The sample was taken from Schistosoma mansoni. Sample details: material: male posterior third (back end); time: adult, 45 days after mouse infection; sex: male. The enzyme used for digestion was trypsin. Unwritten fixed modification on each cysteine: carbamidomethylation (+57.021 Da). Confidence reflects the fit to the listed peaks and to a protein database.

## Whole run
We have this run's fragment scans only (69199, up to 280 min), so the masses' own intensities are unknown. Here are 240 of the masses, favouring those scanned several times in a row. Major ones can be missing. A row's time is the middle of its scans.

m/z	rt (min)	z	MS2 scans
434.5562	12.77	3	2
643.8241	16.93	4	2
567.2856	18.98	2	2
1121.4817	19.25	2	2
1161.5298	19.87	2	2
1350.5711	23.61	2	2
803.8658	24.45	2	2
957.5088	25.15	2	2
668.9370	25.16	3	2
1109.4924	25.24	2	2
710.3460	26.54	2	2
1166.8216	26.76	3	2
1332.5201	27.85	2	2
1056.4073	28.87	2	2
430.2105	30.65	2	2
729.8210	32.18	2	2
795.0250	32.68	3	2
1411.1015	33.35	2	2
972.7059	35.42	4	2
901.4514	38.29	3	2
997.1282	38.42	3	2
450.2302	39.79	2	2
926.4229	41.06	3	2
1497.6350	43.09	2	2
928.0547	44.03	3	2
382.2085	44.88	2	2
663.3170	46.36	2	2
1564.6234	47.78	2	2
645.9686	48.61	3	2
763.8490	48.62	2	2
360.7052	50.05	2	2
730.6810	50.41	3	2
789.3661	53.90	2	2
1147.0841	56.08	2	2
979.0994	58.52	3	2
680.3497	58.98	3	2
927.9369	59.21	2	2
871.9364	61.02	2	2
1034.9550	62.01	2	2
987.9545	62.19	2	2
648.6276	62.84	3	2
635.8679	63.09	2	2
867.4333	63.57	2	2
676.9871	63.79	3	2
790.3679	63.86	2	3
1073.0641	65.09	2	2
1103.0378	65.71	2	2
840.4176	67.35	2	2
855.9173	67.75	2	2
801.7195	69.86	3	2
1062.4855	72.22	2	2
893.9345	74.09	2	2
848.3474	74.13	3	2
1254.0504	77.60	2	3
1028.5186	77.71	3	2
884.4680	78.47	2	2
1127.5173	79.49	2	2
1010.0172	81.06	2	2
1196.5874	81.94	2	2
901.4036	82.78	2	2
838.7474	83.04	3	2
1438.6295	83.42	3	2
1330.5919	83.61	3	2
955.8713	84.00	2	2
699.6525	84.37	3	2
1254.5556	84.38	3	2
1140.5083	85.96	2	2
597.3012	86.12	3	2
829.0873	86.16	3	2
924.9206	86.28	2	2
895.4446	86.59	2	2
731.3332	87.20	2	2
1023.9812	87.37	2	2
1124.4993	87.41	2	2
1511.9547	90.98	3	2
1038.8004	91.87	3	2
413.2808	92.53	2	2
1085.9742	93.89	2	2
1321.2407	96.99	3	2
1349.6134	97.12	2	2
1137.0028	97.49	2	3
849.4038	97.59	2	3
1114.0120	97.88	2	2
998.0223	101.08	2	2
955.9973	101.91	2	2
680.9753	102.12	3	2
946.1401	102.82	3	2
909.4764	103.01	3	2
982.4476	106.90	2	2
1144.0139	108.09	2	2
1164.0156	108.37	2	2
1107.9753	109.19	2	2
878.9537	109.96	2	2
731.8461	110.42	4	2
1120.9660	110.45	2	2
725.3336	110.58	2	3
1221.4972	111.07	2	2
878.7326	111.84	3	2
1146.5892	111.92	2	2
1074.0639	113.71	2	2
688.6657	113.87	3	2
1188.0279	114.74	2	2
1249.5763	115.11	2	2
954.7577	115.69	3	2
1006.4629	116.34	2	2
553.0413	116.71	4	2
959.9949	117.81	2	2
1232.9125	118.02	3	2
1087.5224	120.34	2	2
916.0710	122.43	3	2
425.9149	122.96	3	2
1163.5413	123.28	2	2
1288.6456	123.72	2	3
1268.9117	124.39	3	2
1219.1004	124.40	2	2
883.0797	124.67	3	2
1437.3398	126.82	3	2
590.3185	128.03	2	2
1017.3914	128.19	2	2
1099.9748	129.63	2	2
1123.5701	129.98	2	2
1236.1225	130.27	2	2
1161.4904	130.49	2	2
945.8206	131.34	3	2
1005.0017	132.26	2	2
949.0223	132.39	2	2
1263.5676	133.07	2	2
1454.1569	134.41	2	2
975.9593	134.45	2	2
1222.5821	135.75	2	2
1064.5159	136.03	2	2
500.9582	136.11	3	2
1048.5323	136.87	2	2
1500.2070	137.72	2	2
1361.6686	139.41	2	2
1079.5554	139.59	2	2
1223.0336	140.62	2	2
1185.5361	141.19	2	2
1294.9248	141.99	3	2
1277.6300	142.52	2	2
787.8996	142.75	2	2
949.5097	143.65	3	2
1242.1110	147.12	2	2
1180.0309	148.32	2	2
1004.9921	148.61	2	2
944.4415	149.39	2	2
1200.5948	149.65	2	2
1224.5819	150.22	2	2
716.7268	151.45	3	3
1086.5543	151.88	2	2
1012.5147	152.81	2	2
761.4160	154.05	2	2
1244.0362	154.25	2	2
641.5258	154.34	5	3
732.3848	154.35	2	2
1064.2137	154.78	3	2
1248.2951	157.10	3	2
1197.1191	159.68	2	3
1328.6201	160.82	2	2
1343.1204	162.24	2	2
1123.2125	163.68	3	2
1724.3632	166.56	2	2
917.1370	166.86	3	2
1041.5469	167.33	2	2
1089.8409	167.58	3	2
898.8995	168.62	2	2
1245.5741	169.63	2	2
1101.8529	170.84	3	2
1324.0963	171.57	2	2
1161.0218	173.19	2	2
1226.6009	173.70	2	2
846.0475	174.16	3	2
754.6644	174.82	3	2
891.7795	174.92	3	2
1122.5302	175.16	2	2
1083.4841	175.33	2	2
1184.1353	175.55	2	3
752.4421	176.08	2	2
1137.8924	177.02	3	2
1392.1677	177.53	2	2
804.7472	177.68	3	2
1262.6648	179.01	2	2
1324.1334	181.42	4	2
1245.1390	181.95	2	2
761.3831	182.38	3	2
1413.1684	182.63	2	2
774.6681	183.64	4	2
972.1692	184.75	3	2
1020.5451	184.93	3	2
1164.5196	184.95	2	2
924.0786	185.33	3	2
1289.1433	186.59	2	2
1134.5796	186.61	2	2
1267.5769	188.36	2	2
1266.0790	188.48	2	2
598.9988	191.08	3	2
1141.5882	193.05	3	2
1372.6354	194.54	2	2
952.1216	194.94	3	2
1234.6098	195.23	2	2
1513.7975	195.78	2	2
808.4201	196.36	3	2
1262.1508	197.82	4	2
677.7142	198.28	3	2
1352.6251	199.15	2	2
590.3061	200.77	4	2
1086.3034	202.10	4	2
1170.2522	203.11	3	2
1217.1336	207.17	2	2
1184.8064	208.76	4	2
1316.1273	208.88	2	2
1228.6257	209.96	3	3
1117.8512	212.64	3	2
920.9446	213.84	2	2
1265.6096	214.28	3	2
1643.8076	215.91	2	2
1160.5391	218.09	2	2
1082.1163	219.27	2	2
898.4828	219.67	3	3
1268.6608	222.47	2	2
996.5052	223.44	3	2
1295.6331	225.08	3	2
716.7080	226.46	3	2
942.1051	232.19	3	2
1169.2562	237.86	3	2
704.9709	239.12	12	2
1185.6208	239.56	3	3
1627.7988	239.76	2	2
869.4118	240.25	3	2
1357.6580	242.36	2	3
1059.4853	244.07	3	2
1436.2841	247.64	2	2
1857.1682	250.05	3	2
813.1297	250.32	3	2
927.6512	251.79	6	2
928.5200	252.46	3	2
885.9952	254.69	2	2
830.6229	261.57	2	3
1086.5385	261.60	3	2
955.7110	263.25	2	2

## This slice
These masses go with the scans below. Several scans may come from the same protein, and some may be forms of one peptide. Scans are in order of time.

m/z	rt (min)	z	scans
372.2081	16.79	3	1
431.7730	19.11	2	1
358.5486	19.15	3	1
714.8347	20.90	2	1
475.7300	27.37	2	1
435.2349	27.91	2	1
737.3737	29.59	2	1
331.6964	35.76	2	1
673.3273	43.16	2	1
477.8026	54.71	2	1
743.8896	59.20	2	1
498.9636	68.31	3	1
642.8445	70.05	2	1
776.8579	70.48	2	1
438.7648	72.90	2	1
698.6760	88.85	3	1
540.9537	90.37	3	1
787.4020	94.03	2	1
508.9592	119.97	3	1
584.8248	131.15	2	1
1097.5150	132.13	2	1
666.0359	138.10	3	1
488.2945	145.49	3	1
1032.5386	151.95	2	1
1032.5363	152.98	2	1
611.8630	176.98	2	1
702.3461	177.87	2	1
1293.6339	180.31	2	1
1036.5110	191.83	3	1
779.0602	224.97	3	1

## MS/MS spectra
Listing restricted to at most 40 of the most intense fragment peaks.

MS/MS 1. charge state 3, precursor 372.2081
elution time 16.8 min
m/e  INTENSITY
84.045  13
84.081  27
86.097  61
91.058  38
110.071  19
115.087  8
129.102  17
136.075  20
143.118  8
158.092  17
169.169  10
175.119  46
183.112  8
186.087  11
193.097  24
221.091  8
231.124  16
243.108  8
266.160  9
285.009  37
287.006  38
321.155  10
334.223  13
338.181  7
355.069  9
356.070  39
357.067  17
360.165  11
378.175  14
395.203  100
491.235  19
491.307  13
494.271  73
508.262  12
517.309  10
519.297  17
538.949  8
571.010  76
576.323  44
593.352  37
Candidate: KHGQGLVGYR, 0.99
Ions assigned:
  175.119 y1
  338.181 y2
  395.203 y3
  494.271 y4
  266.160 b2
  508.262 b5
  158.092 y1-NH3
  321.155 y2-NH3
  378.175 y3-NH3
  491.235 b5-NH3
  186.087 internal-GQ
  193.097 internal-GY-CO
  221.091 internal-GY
  243.108 internal-GQG
  84.045 imm. Q-NH3
  84.081 imm. K-NH3
  86.097 imm. L/I
  110.071 imm. H
  136.075 imm. Y

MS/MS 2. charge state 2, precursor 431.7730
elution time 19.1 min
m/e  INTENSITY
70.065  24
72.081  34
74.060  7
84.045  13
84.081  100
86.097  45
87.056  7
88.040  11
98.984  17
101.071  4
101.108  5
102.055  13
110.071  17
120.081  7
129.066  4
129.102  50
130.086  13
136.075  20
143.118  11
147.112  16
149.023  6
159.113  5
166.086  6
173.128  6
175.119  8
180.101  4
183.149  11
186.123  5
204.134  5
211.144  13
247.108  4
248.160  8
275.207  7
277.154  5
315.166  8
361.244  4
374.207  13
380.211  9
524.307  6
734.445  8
Candidate: KPIYLTK, 0.98
Ions assigned:
  147.112 y1
  248.160 y2
  361.244 y3
  524.307 y4
  734.445 y6
  129.102 y1-H2O
  130.086 y1-NH3
  101.108 a1
  374.207 internal-PIY
  70.065 imm. P
  74.060 imm. T
  84.081 imm. K-NH3
  86.097 imm. L/I
  136.075 imm. Y

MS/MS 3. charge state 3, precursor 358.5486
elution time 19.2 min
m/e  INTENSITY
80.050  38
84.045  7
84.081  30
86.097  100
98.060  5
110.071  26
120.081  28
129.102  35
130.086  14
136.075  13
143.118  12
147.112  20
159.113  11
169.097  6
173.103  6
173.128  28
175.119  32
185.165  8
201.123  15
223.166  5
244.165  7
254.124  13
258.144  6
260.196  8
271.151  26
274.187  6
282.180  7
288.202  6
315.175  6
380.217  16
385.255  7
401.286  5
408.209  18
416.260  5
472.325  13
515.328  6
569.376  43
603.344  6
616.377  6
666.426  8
Candidate: NRHPPALLR, 0.99
Ions assigned:
  175.119 y1
  288.202 y2
  401.286 y3
  472.325 y4
  569.376 y5
  666.426 y6
  271.151 b2
  408.209 b3
  254.124 b2-NH3
  380.217 a3
  169.097 internal-PA
  282.180 internal-PAL
  86.097 imm. L/I
  110.071 imm. H

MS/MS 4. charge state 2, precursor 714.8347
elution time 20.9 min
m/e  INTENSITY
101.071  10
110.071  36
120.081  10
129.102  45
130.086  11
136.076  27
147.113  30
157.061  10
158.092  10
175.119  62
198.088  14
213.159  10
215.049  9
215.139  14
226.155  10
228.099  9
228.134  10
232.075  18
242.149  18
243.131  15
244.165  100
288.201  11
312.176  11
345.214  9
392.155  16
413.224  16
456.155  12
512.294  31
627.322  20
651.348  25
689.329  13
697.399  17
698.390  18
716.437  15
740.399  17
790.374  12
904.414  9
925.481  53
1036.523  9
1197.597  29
Candidate: ACGSQGQLDVTHR, 0.99
Ions assigned:
  175.119 y1
  312.176 y2
  413.224 y3
  512.294 y4
  627.322 y5
  740.399 y6
  925.481 y8
  1197.597 y11
  232.075 b2
  158.092 y1-NH3
  1036.523 y9-NH3
  101.071 imm. Q
  110.071 imm. H

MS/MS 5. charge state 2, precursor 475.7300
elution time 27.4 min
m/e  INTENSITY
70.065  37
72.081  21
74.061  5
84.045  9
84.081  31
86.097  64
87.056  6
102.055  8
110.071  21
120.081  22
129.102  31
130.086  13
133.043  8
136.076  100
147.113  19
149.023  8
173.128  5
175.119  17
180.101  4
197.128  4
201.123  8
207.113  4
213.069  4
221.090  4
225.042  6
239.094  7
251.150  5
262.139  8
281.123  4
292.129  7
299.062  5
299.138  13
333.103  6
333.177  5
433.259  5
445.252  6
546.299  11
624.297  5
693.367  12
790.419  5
Candidate: CPFTGNVR, 0.99
Ions assigned:
  175.119 y1
  445.252 y4
  546.299 y5
  693.367 y6
  790.419 y7
  133.043 a1
  70.065 imm. P
  72.081 imm. V
  74.061 imm. T
  87.056 imm. N
  120.081 imm. F

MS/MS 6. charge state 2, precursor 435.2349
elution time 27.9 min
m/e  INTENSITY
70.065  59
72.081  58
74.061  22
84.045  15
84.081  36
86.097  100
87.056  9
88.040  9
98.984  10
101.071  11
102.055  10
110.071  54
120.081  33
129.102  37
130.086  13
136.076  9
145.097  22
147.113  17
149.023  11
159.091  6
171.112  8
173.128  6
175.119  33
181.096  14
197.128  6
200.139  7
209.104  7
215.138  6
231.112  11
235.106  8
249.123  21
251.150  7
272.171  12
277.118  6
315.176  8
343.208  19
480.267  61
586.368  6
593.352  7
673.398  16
Candidate: EFIHAPR, 0.98
Ions assigned:
  175.119 y1
  272.171 y2
  343.208 y3
  480.267 y4
  593.352 y5
  277.118 b2
  102.055 a1
  249.123 a2
  209.104 internal-HA
  251.150 internal-IH
  70.065 imm. P
  84.045 imm. E-H2O
  86.097 imm. L/I
  110.071 imm. H
  120.081 imm. F

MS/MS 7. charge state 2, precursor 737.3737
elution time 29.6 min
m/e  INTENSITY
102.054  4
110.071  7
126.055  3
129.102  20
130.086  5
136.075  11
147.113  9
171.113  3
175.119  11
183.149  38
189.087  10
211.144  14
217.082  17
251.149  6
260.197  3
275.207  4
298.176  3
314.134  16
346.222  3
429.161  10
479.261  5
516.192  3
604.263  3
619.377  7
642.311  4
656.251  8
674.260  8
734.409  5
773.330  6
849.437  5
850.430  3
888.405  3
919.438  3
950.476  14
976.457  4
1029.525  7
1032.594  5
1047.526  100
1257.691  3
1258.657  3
Candidate: SEPLPTDDSSAVKK, 0.99
Ions assigned:
  147.113 y1
  275.207 y2
  619.377 y6
  734.409 y7
  849.437 y8
  950.476 y9
  1047.526 y10
  217.082 b2
  314.134 b3
  129.102 y1-H2O
  130.086 y1-NH3
  1029.525 y10-H2O
  189.087 a2
  171.113 internal-AV
  183.149 internal-PL-CO
  211.144 internal-PL
  429.161 internal-PTDD
  516.192 internal-PTDDS
  102.054 imm. E

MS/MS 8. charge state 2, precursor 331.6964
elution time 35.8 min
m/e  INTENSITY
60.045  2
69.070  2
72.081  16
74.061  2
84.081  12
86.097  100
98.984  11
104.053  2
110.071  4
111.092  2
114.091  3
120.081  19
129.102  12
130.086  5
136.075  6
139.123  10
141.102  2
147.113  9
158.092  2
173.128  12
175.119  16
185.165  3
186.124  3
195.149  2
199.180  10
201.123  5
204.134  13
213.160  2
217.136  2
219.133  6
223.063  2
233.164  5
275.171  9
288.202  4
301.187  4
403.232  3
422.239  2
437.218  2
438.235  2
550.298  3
Candidate: LSLSGGK at M+1, 0.55 / KSVSGGK, 0.05 / other, 0.40
The fragments do not clearly separate these candidates.
Ions assigned, taking the likeliest candidate:
  147.113 y1
  204.134 y2
  201.123 b2
  129.102 y1-H2O
  130.086 y1-NH3
  186.124 y2-H2O
  173.128 a2
  60.045 imm. S
  84.081 imm. K-NH3
  86.097 imm. L/I

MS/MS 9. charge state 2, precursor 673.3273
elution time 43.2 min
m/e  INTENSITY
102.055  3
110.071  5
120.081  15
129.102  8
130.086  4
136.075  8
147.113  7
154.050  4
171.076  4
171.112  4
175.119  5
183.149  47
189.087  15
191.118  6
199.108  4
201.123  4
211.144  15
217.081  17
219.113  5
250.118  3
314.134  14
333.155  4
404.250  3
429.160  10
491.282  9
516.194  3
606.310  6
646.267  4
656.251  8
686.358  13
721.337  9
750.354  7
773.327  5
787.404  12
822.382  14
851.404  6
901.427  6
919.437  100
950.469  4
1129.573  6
Compared with scan 7, the neutral mass is about 128.09 Da lighter. Shared peaks include that scan's b2, b3 and y1. Moved by the same mass: that scan's y6 to 491.282 (y5 here), y7 to 606.310 (y6 here), y8 to 721.337 (y7 here), y9 to 822.382 (y8 here), y10 to 919.437 (y9 here).
Candidate: SEPLPTDDSSAVK, 0.99
Ions assigned:
  147.113 y1
  404.250 y4
  491.282 y5
  606.310 y6
  721.337 y7
  822.382 y8
  919.437 y9
  1129.573 y11
  217.081 b2
  314.134 b3
  129.102 y1-H2O
  130.086 y1-NH3
  901.427 y9-H2O
  189.087 a2
  171.112 internal-AV
  183.149 internal-PL-CO
  199.108 internal-PT
  211.144 internal-PL
  429.160 internal-PTDD
  516.194 internal-PTDDS
  102.055 imm. E

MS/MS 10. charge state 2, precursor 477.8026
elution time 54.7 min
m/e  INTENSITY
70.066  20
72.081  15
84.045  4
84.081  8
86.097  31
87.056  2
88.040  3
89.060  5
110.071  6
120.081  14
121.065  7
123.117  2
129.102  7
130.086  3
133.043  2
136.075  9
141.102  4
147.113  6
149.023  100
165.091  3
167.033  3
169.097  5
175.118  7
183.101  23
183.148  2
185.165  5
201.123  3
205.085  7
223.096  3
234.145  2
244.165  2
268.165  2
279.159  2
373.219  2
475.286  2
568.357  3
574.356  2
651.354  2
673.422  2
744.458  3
Candidate: LPAVVIQSK, 0.99
Ions assigned:
  147.113 y1
  234.145 y2
  475.286 y4
  574.356 y5
  673.422 y6
  744.458 y7
  129.102 y1-H2O
  130.086 y1-NH3
  183.148 a2
  268.165 internal-PAV
  70.066 imm. P
  72.081 imm. V
  84.045 imm. Q-NH3
  84.081 imm. K-NH3
  86.097 imm. L/I

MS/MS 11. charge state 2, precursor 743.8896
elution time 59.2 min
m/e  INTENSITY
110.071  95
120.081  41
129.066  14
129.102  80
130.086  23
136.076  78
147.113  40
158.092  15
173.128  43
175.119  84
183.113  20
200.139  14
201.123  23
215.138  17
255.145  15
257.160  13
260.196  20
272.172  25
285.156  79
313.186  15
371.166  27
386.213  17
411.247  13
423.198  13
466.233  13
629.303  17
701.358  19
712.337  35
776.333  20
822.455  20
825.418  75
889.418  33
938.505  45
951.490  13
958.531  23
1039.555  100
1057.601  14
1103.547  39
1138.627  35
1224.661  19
Candidate: VGQVTIIM(+15.99)NENPR, 0.99
Ions assigned:
  175.119 y1
  272.172 y2
  386.213 y3
  629.303 y5
  776.333 y6
  889.418 y7
  1103.547 y9
  285.156 b3
  158.092 y1-NH3
  255.145 y2-NH3
  712.337 y6-CH4SO
  825.418 y7-CH4SO
  938.505 y8-CH4SO
  1039.555 y9-CH4SO
  1138.627 y10-CH4SO
  129.102 a2
  257.160 a3

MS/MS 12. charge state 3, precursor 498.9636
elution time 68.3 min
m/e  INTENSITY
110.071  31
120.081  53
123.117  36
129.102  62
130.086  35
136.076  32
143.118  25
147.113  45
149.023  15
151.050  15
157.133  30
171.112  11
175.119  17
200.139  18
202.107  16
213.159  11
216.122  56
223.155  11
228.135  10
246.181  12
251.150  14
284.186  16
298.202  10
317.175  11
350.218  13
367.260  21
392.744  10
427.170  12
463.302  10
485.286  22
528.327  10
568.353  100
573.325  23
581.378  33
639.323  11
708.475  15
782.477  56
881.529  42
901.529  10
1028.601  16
Candidate: no peptide assigned

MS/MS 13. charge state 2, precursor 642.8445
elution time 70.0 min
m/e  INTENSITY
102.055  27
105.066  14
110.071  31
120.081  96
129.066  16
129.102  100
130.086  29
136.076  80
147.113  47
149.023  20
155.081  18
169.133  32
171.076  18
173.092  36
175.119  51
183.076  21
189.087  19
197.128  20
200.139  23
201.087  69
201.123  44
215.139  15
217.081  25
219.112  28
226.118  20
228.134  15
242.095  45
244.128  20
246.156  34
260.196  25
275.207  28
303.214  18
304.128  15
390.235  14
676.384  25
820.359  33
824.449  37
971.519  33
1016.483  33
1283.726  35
Candidate: EAIFGTYIDKK, 0.99
Ions assigned:
  147.113 y1
  275.207 y2
  390.235 y3
  824.449 y7
  971.519 y8
  201.087 b2
  129.102 y1-H2O
  130.086 y1-NH3
  183.076 b2-H2O
  102.055 a1
  173.092 a2
  120.081 imm. F
  136.076 imm. Y

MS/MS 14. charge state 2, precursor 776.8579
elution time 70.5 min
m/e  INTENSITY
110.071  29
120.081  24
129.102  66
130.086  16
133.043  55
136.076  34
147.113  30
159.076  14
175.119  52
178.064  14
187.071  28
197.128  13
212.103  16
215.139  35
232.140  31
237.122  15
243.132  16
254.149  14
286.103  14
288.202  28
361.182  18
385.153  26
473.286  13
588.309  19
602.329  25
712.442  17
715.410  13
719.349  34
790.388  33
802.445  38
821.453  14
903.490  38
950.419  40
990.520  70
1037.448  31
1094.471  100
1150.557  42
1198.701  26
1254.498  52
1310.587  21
Candidate: ELCCSTSIEQAVR, 0.99
Ions assigned:
  175.119 y1
  473.286 y4
  602.329 y5
  715.410 y6
  802.445 y7
  903.490 y8
  990.520 y9
  1150.557 y10
  1310.587 y11
  243.132 b2
  385.153 b3-H2O
  215.139 a2
  133.043 imm. C(cam)

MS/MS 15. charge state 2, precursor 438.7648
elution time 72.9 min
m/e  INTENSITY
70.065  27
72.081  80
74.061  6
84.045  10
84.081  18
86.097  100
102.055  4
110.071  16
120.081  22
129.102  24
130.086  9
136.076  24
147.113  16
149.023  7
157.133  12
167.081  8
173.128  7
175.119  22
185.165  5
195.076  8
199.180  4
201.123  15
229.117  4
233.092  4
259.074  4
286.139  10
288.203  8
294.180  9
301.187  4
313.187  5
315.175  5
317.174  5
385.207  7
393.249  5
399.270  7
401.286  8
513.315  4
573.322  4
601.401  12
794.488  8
Candidate: VGDIVVFK, 0.99
Ions assigned:
  147.113 y1
  294.180 y2
  393.249 y3
  385.207 b4
  130.086 y1-NH3
  129.102 a2
  201.123 internal-DI-CO
  229.117 internal-DI
  286.139 internal-GDI
  72.081 imm. V
  84.081 imm. K-NH3
  86.097 imm. L/I
  120.081 imm. F

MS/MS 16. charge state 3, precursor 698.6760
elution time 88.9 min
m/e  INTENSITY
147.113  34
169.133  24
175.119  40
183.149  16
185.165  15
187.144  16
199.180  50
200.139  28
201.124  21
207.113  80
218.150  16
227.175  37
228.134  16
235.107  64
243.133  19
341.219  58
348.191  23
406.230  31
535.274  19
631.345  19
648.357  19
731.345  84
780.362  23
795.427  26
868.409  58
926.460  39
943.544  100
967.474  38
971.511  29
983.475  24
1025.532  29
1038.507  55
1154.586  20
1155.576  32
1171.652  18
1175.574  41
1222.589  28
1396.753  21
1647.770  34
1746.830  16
Candidate: SFLVSADQAHAVHPSWGER, 0.99
Ions assigned:
  175.119 y1
  731.345 y6
  868.409 y7
  967.474 y8
  1038.507 y9
  1175.574 y10
  1647.770 y15
  1746.830 y16
  235.107 b2
  348.191 b3
  207.113 a2
Likely also present: KLEVMFIETSAK, 2+, precursor 698.38. Ions: y1 147.113, y2 218.150, y4 406.230, y5 535.274, y6 648.357, y7 795.427, y8 926.460, y9 1025.532

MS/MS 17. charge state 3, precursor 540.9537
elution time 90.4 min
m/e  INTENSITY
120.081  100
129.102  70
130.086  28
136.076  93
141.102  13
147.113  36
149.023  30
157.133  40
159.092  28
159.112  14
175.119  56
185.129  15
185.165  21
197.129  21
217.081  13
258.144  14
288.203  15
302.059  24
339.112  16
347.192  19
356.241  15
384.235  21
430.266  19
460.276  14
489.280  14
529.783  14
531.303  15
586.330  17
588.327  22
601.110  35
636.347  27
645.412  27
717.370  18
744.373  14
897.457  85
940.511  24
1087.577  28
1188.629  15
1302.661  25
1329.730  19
Candidate: VSGVSELFKDEPSVK, 0.60 / other, 0.40
Ions assigned:
  147.113 y1
  430.266 y4
  129.102 y1-H2O
  130.086 y1-NH3
  159.112 a2
  120.081 imm. F

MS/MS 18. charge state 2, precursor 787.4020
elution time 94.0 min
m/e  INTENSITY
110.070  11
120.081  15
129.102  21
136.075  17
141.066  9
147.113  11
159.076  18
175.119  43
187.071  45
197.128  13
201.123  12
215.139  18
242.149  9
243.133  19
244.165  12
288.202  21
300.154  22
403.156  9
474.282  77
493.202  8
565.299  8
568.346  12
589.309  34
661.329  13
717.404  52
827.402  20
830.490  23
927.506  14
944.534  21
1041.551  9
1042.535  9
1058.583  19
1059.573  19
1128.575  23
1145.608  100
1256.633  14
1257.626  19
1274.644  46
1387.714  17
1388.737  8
Candidate: GELESNNIKDWIR, 0.99
Ions assigned:
  175.119 y1
  288.202 y2
  474.282 y3
  589.309 y4
  717.404 y5
  830.490 y6
  944.534 y7
  1058.583 y8
  1145.608 y9
  1274.644 y10
  1387.714 y11
  187.071 b2
  300.154 b3
  927.506 y7-NH3
  1041.551 y8-NH3
  1128.575 y9-NH3
  1256.633 y10-H2O
  1257.626 y10-NH3
  159.076 a2
  215.139 internal-EL-CO
  243.133 internal-EL

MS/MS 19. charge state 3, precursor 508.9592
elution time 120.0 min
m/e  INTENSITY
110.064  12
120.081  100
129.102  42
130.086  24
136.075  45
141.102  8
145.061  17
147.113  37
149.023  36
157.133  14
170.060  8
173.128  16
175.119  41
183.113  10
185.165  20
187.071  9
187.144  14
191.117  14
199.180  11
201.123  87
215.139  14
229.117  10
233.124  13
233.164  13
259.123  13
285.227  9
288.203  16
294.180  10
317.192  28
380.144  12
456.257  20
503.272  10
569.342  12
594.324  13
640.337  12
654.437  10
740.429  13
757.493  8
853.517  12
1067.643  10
Candidate: SGEAITLIHETLLK, 0.90
Ions assigned:
  147.113 y1
  187.144 y3++
  740.429 y6
  853.517 y7
  1067.643 y9
  145.061 b2
  129.102 y1-H2O
  130.086 y1-NH3

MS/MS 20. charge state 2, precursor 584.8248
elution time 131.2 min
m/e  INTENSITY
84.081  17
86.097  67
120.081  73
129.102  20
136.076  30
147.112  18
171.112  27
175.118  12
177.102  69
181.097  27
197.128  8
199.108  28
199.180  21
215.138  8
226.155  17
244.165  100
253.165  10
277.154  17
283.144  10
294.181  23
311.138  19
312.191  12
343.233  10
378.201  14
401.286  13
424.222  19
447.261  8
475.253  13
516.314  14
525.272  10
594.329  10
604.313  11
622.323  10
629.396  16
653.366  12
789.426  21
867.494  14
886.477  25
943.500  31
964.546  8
Candidate: GFPTIYFVPK, 0.99
Ions assigned:
  147.112 y1
  244.165 y2
  343.233 y3
  653.366 y5
  867.494 y7
  964.546 y8
  129.102 y1-H2O
  226.155 y2-H2O
  177.102 a2
  171.112 internal-PT-CO
  181.097 internal-PT-H2O
  197.128 internal-VP
  199.108 internal-PT
  215.138 internal-TI
  277.154 internal-IY
  283.144 internal-YF-CO
  294.181 internal-PTI-H2O
  311.138 internal-YF
  312.191 internal-PTI
  378.201 internal-TIY
  424.222 internal-IYF
  475.253 internal-PTIY
  525.272 internal-TIYF
  622.323 internal-PTIYF
  84.081 imm. K-NH3
  86.097 imm. L/I
  120.081 imm. F
  136.076 imm. Y
Likely also present: LLGPCLDILR, 2+, precursor 585.34. Ions: y1 175.118, y3 401.286, y4 516.314, y5 629.396, y6 789.426, y7 886.477, y8 943.500

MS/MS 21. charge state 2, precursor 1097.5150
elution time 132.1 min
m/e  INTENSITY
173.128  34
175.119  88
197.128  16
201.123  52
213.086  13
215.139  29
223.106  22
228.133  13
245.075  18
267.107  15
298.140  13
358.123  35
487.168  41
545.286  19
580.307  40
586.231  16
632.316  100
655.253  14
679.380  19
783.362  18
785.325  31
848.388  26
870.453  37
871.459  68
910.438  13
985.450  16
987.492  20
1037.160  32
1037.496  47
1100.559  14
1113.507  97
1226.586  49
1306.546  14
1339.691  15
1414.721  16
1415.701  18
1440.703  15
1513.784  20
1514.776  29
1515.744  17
Candidate: FETGN(+0.98)GFTLLGAHTDSPCLR, 0.85 / other, 0.15
Ions assigned:
  175.119 y1
  545.286 y4
  632.316 y5
  848.388 y7
  985.450 y8
  1113.507 y10
  1226.586 y11
  1339.691 y12
  1440.703 y13

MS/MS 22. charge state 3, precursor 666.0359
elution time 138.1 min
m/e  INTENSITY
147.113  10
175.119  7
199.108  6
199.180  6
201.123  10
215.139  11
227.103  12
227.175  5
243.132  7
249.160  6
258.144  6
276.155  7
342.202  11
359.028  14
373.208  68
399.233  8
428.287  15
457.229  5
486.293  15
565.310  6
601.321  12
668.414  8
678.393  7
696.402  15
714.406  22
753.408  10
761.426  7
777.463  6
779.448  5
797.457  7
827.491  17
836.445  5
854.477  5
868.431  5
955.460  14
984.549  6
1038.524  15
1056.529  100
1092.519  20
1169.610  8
Candidate: EIRPSLTGSDILLDIPEK, 0.99
Ions assigned:
  147.113 y1
  276.155 y2
  373.208 y3
  486.293 y4
  601.321 y5
  714.406 y6
  827.491 y7
  243.132 b2
  399.233 b3
  696.402 b6
  797.457 b7
  854.477 b8
  1056.529 b10
  1169.610 b11
  258.144 y2-H2O
  565.310 b5-H2O
  678.393 b6-H2O
  779.448 b7-H2O
  1038.524 b10-H2O
  215.139 a2
  199.108 internal-PE-CO
  199.180 internal-IL-CO
  201.123 internal-SL
  227.103 internal-PE
  227.175 internal-IL
  342.202 internal-DIL

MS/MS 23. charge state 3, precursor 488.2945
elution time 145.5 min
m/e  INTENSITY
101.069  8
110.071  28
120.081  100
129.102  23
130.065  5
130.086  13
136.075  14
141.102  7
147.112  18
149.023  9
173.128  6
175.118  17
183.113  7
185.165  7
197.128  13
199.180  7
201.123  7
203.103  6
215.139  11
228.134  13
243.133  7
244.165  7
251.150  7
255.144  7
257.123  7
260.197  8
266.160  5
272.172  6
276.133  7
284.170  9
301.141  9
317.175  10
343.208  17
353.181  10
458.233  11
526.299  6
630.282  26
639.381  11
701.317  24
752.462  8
Candidate: ELVQQILLELHK, 0.99
Ions assigned:
  147.112 y1
  284.170 y2
  526.299 y4
  639.381 y5
  752.462 y6
  243.133 b2
  129.102 y1-H2O
  130.086 y1-NH3
  266.160 y2-H2O
  215.139 a2
  101.069 imm. Q
  110.071 imm. H

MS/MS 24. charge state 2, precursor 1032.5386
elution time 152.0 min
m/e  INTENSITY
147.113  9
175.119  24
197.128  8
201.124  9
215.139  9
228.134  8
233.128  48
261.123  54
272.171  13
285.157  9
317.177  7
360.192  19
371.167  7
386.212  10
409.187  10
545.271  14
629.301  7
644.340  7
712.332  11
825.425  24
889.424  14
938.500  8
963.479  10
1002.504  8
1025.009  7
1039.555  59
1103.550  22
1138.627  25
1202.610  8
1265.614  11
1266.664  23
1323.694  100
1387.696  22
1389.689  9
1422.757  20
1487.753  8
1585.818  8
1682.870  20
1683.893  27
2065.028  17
Compared with scan 11, the neutral mass is about 577.30 Da heavier. Recurring here: scan 11's y1, y2, y3, y5, y7 and y9.
Candidate: GFIPYVGQVTIIM(+15.99)NENPR, 0.90
Ions assigned:
  175.119 y1
  272.171 y2
  386.212 y3
  629.301 y5
  889.424 y7
  1002.504 y8
  1103.550 y9
  1202.610 y10
  1387.696 y12
  825.425 y14++
  712.332 y6-CH4SO
  938.500 y8-CH4SO
  1039.555 y9-CH4SO
  1138.627 y10-CH4SO
  1323.694 y12-CH4SO
  285.157 internal-VGQ
  360.192 internal-PYV
  545.271 internal-PYVGQ
  644.340 internal-PYVGQV

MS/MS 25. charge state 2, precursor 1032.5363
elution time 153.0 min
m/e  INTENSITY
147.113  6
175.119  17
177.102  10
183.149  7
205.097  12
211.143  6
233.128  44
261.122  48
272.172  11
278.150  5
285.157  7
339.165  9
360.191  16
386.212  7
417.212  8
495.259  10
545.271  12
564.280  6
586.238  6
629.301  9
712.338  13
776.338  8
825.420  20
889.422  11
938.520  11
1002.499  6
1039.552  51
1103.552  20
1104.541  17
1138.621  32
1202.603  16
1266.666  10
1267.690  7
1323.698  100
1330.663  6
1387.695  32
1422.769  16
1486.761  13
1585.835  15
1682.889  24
Same precursor as scan 24. Shared peaks include that scan's y3, y5, y7, y8, y9, y10, y12 and y14++.
Candidate: GFIPYVGQVTIIM(+15.99)NENPR, 0.99
Ions assigned:
  175.119 y1
  272.172 y2
  386.212 y3
  629.301 y5
  776.338 y6
  889.422 y7
  1002.499 y8
  1103.552 y9
  1202.603 y10
  1330.663 y11
  1387.695 y12
  1486.761 y13
  825.420 y14++
  205.097 b2
  712.338 y6-CH4SO
  1039.552 y9-CH4SO
  1138.621 y10-CH4SO
  1323.698 y12-CH4SO
  1422.769 y13-CH4SO
  1585.835 y14-CH4SO
  1682.889 y15-CH4SO
  177.102 a2
  285.157 internal-VGQ
  360.191 internal-PYV
  417.212 internal-PYVG
  545.271 internal-PYVGQ

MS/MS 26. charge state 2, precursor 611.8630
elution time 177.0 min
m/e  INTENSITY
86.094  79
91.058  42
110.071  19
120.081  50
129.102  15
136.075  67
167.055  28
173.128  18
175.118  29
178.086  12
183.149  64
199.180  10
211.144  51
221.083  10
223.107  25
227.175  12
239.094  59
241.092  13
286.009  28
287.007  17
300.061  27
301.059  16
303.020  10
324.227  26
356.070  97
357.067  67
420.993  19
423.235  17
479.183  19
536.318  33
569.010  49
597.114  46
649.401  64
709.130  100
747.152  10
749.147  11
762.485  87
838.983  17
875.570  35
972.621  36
Candidate: YSPLLLLFTR, 0.99
Ions assigned:
  175.118 y1
  423.235 y3
  536.318 y4
  649.401 y5
  762.485 y6
  875.570 y7
  972.621 y8
  223.107 a2
  324.227 internal-PLL
  120.081 imm. F
  136.075 imm. Y

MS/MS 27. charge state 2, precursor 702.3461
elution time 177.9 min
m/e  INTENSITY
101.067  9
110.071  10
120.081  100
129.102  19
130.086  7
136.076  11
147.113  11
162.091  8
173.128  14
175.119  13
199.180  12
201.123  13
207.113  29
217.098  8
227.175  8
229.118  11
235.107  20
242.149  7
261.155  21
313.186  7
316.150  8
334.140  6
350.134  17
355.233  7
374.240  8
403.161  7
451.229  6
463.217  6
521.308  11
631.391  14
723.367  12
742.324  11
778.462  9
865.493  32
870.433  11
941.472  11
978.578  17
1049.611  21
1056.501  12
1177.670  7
Candidate: FSLDAFSDFLNK, 0.99
Ions assigned:
  147.113 y1
  261.155 y2
  374.240 y3
  521.308 y4
  723.367 y6
  870.433 y7
  941.472 y8
  1056.501 y9
  235.107 b2
  463.217 b4
  129.102 y1-H2O
  130.086 y1-NH3
  217.098 b2-H2O
  207.113 a2
  173.128 internal-SL-CO
  201.123 internal-SL
  229.118 internal-LD
  316.150 internal-SLD
  334.140 internal-DAF
  350.134 internal-FSD
  120.081 imm. F

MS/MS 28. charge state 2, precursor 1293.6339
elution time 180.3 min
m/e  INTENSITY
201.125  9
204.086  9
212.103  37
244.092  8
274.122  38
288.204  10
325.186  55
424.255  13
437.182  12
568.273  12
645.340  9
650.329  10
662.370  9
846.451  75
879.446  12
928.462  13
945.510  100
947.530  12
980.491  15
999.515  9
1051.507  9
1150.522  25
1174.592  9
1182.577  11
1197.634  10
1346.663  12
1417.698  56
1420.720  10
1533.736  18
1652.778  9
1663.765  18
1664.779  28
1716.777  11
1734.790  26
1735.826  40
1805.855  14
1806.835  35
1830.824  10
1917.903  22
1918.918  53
Candidate: NEPNLVLAAMDATANDVPSPYQVR at M+1, 0.98
Ions assigned:
  662.370 y5
  846.451 y7
  945.510 y8
  1174.592 y10
  1346.663 y12
  1417.698 y13
  1663.765 y15
  1734.790 y16
  1805.855 y17
  1918.918 y18
  244.092 b2
  568.273 b5
  645.340 y5-NH3
  1716.777 y16-H2O
  437.182 b4-H2O
  212.103 internal-PN
  274.122 internal-AAM
  325.186 internal-PNL
  424.255 internal-PNLV
  1664.779 y15 isotope

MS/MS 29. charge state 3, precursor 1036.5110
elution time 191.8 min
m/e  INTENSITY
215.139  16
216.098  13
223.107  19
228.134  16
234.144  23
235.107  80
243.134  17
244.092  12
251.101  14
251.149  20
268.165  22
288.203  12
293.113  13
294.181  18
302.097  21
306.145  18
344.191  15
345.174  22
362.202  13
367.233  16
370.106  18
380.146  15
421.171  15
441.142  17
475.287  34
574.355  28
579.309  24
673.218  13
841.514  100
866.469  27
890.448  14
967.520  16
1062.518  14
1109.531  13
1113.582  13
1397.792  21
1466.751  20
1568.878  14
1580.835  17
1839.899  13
Compared with scan 10, this peptide measures about 2152.92 Da heavier. Shared peaks include that scan's y2, y4 and y5.
Candidate: SFADDFSYEISDYGIEADKLPAVVIQSK, 0.90
Ions assigned:
  234.144 y2
  362.202 y3
  475.287 y4
  574.355 y5
  841.514 y8
  1397.792 y13
  235.107 b2
  306.145 b3
  421.171 b4
  344.191 y3-H2O
  345.174 y3-NH3
  215.139 internal-EI-CO
  216.098 internal-QS
  223.107 internal-SY-CO
  243.134 internal-EI
  251.101 internal-SY
  268.165 internal-PAV
  293.113 internal-YE
  302.097 internal-ADD
  367.233 internal-PAVV
  380.146 internal-SYE

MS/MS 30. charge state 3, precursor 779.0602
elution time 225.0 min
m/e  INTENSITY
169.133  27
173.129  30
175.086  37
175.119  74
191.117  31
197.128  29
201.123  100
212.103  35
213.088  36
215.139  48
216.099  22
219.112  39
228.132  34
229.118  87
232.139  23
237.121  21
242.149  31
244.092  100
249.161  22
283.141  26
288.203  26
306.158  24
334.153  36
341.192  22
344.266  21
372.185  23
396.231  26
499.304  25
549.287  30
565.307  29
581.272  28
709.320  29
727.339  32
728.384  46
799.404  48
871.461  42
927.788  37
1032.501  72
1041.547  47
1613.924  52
Candidate: unassigned

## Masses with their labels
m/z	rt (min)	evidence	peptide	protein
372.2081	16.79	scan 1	KHGQGLVGYR	Probable protein disulfide-isomerase ER-60 (P38658)
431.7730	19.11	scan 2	KPIYLTK	Eukaryotic translation initiation factor 5 (G4LVM9)
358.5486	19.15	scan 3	NRHPPALLR	Aspartyl aminopeptidase (A0A5K4F0Y0)
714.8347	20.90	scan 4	ACGSQGQLDVTHR	Eukaryotic translation initiation factor 5 (G4LVM9)
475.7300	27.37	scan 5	CPFTGNVR	Small ribosomal subunit protein uS17 (G4VDH7)
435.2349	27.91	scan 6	EFIHAPR	Aspartyl aminopeptidase (A0A5K4F0Y0)
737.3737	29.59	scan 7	SEPLPTDDSSAVKK	Probable protein disulfide-isomerase ER-60 (P38658)
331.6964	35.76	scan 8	LSLSGGK at M+1 (uncertain)	-
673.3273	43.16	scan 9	SEPLPTDDSSAVK	Probable protein disulfide-isomerase ER-60 (P38658)
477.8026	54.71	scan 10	LPAVVIQSK	Probable protein disulfide-isomerase ER-60 (P38658)
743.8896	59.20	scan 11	VGQVTIIM(+15.99)NENPR	Signal peptidase complex catalytic subunit SEC11 (G4VN62)
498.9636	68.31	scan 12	not assigned	-
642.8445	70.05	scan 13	EAIFGTYIDKK	Small ribosomal subunit protein uS17 (G4VDH7)
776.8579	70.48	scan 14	ELCCSTSIEQAVR	Aspartyl aminopeptidase (A0A5K4F0Y0)
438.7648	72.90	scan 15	VGDIVVFK	Signal peptidase complex catalytic subunit SEC11 (G4VN62)
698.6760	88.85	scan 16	SFLVSADQAHAVHPSWGER	Aspartyl aminopeptidase (A0A5K4F0Y0)
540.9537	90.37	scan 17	VSGVSELFKDEPSVK (uncertain)	FHA domain-containing protein (A0A5K4FEJ6), if the peptide is right
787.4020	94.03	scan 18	GELESNNIKDWIR	Probable protein disulfide-isomerase ER-60 (P38658)
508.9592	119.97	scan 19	SGEAITLIHETLLK	RNA helicase (A0A3Q0KQD4)
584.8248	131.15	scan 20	GFPTIYFVPK	Probable protein disulfide-isomerase ER-60 (P38658)
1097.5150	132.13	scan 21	FETGN(+0.98)GFTLLGAHTDSPCLR	Aspartyl aminopeptidase (A0A5K4F0Y0)
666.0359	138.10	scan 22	EIRPSLTGSDILLDIPEK	Putative chloride intracellular channel (G4VGU2)
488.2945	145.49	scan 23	ELVQQILLELHK	RNA helicase (A0A3Q0KQD4)
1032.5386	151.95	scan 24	GFIPYVGQVTIIM(+15.99)NENPR	Signal peptidase complex catalytic subunit SEC11 (G4VN62)
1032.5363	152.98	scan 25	GFIPYVGQVTIIM(+15.99)NENPR	Signal peptidase complex catalytic subunit SEC11 (G4VN62)
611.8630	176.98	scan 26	YSPLLLLFTR	Eukaryotic translation initiation factor 5 (G4LVM9)
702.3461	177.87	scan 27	FSLDAFSDFLNK	Probable protein disulfide-isomerase ER-60 (P38658)
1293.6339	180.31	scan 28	NEPNLVLAAMDATANDVPSPYQVR at M+1	Probable protein disulfide-isomerase ER-60 (P38658)
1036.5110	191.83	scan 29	SFADDFSYEISDYGIEADKLPAVVIQSK	Probable protein disulfide-isomerase ER-60 (P38658)
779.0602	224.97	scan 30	not assigned	-

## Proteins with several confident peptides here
- Scans 1, 7, 9, 10, 18, 20, 27, 28 and 29: 9 peptides of Probable protein disulfide-isomerase ER-60 (P38658). These scans cover residues 213-235, 290-317, 326-337, 349-362 and 407-440 of its 484 residues.
- Scans 2, 4 and 26: 3 peptides of Eukaryotic translation initiation factor 5 (G4LVM9). These scans cover residues 49-55, 124-136 and 293-302 of its 436 residues.
- Scans 3, 6, 14, 16 and 21: 5 peptides of Aspartyl aminopeptidase (A0A5K4F0Y0). These scans cover residues 1047-1066, 1197-1205, 1239-1245, 1343-1361 and 1447-1459 of its 1501 residues.
- Scans 5 and 13: 2 peptides of Small ribosomal subunit protein uS17 (G4VDH7). These scans cover residues 35-53 of its 146 residues.
- Scans 11, 15, 24 and 25: 3 peptides of Signal peptidase complex catalytic subunit SEC11 (G4VN62). These scans cover residues 81-88 and 146-163 of its 183 residues.
- Scans 19 and 23: 2 peptides of RNA helicase (A0A3Q0KQD4). These scans cover residues 226-237 and 532-545 of its 625 residues.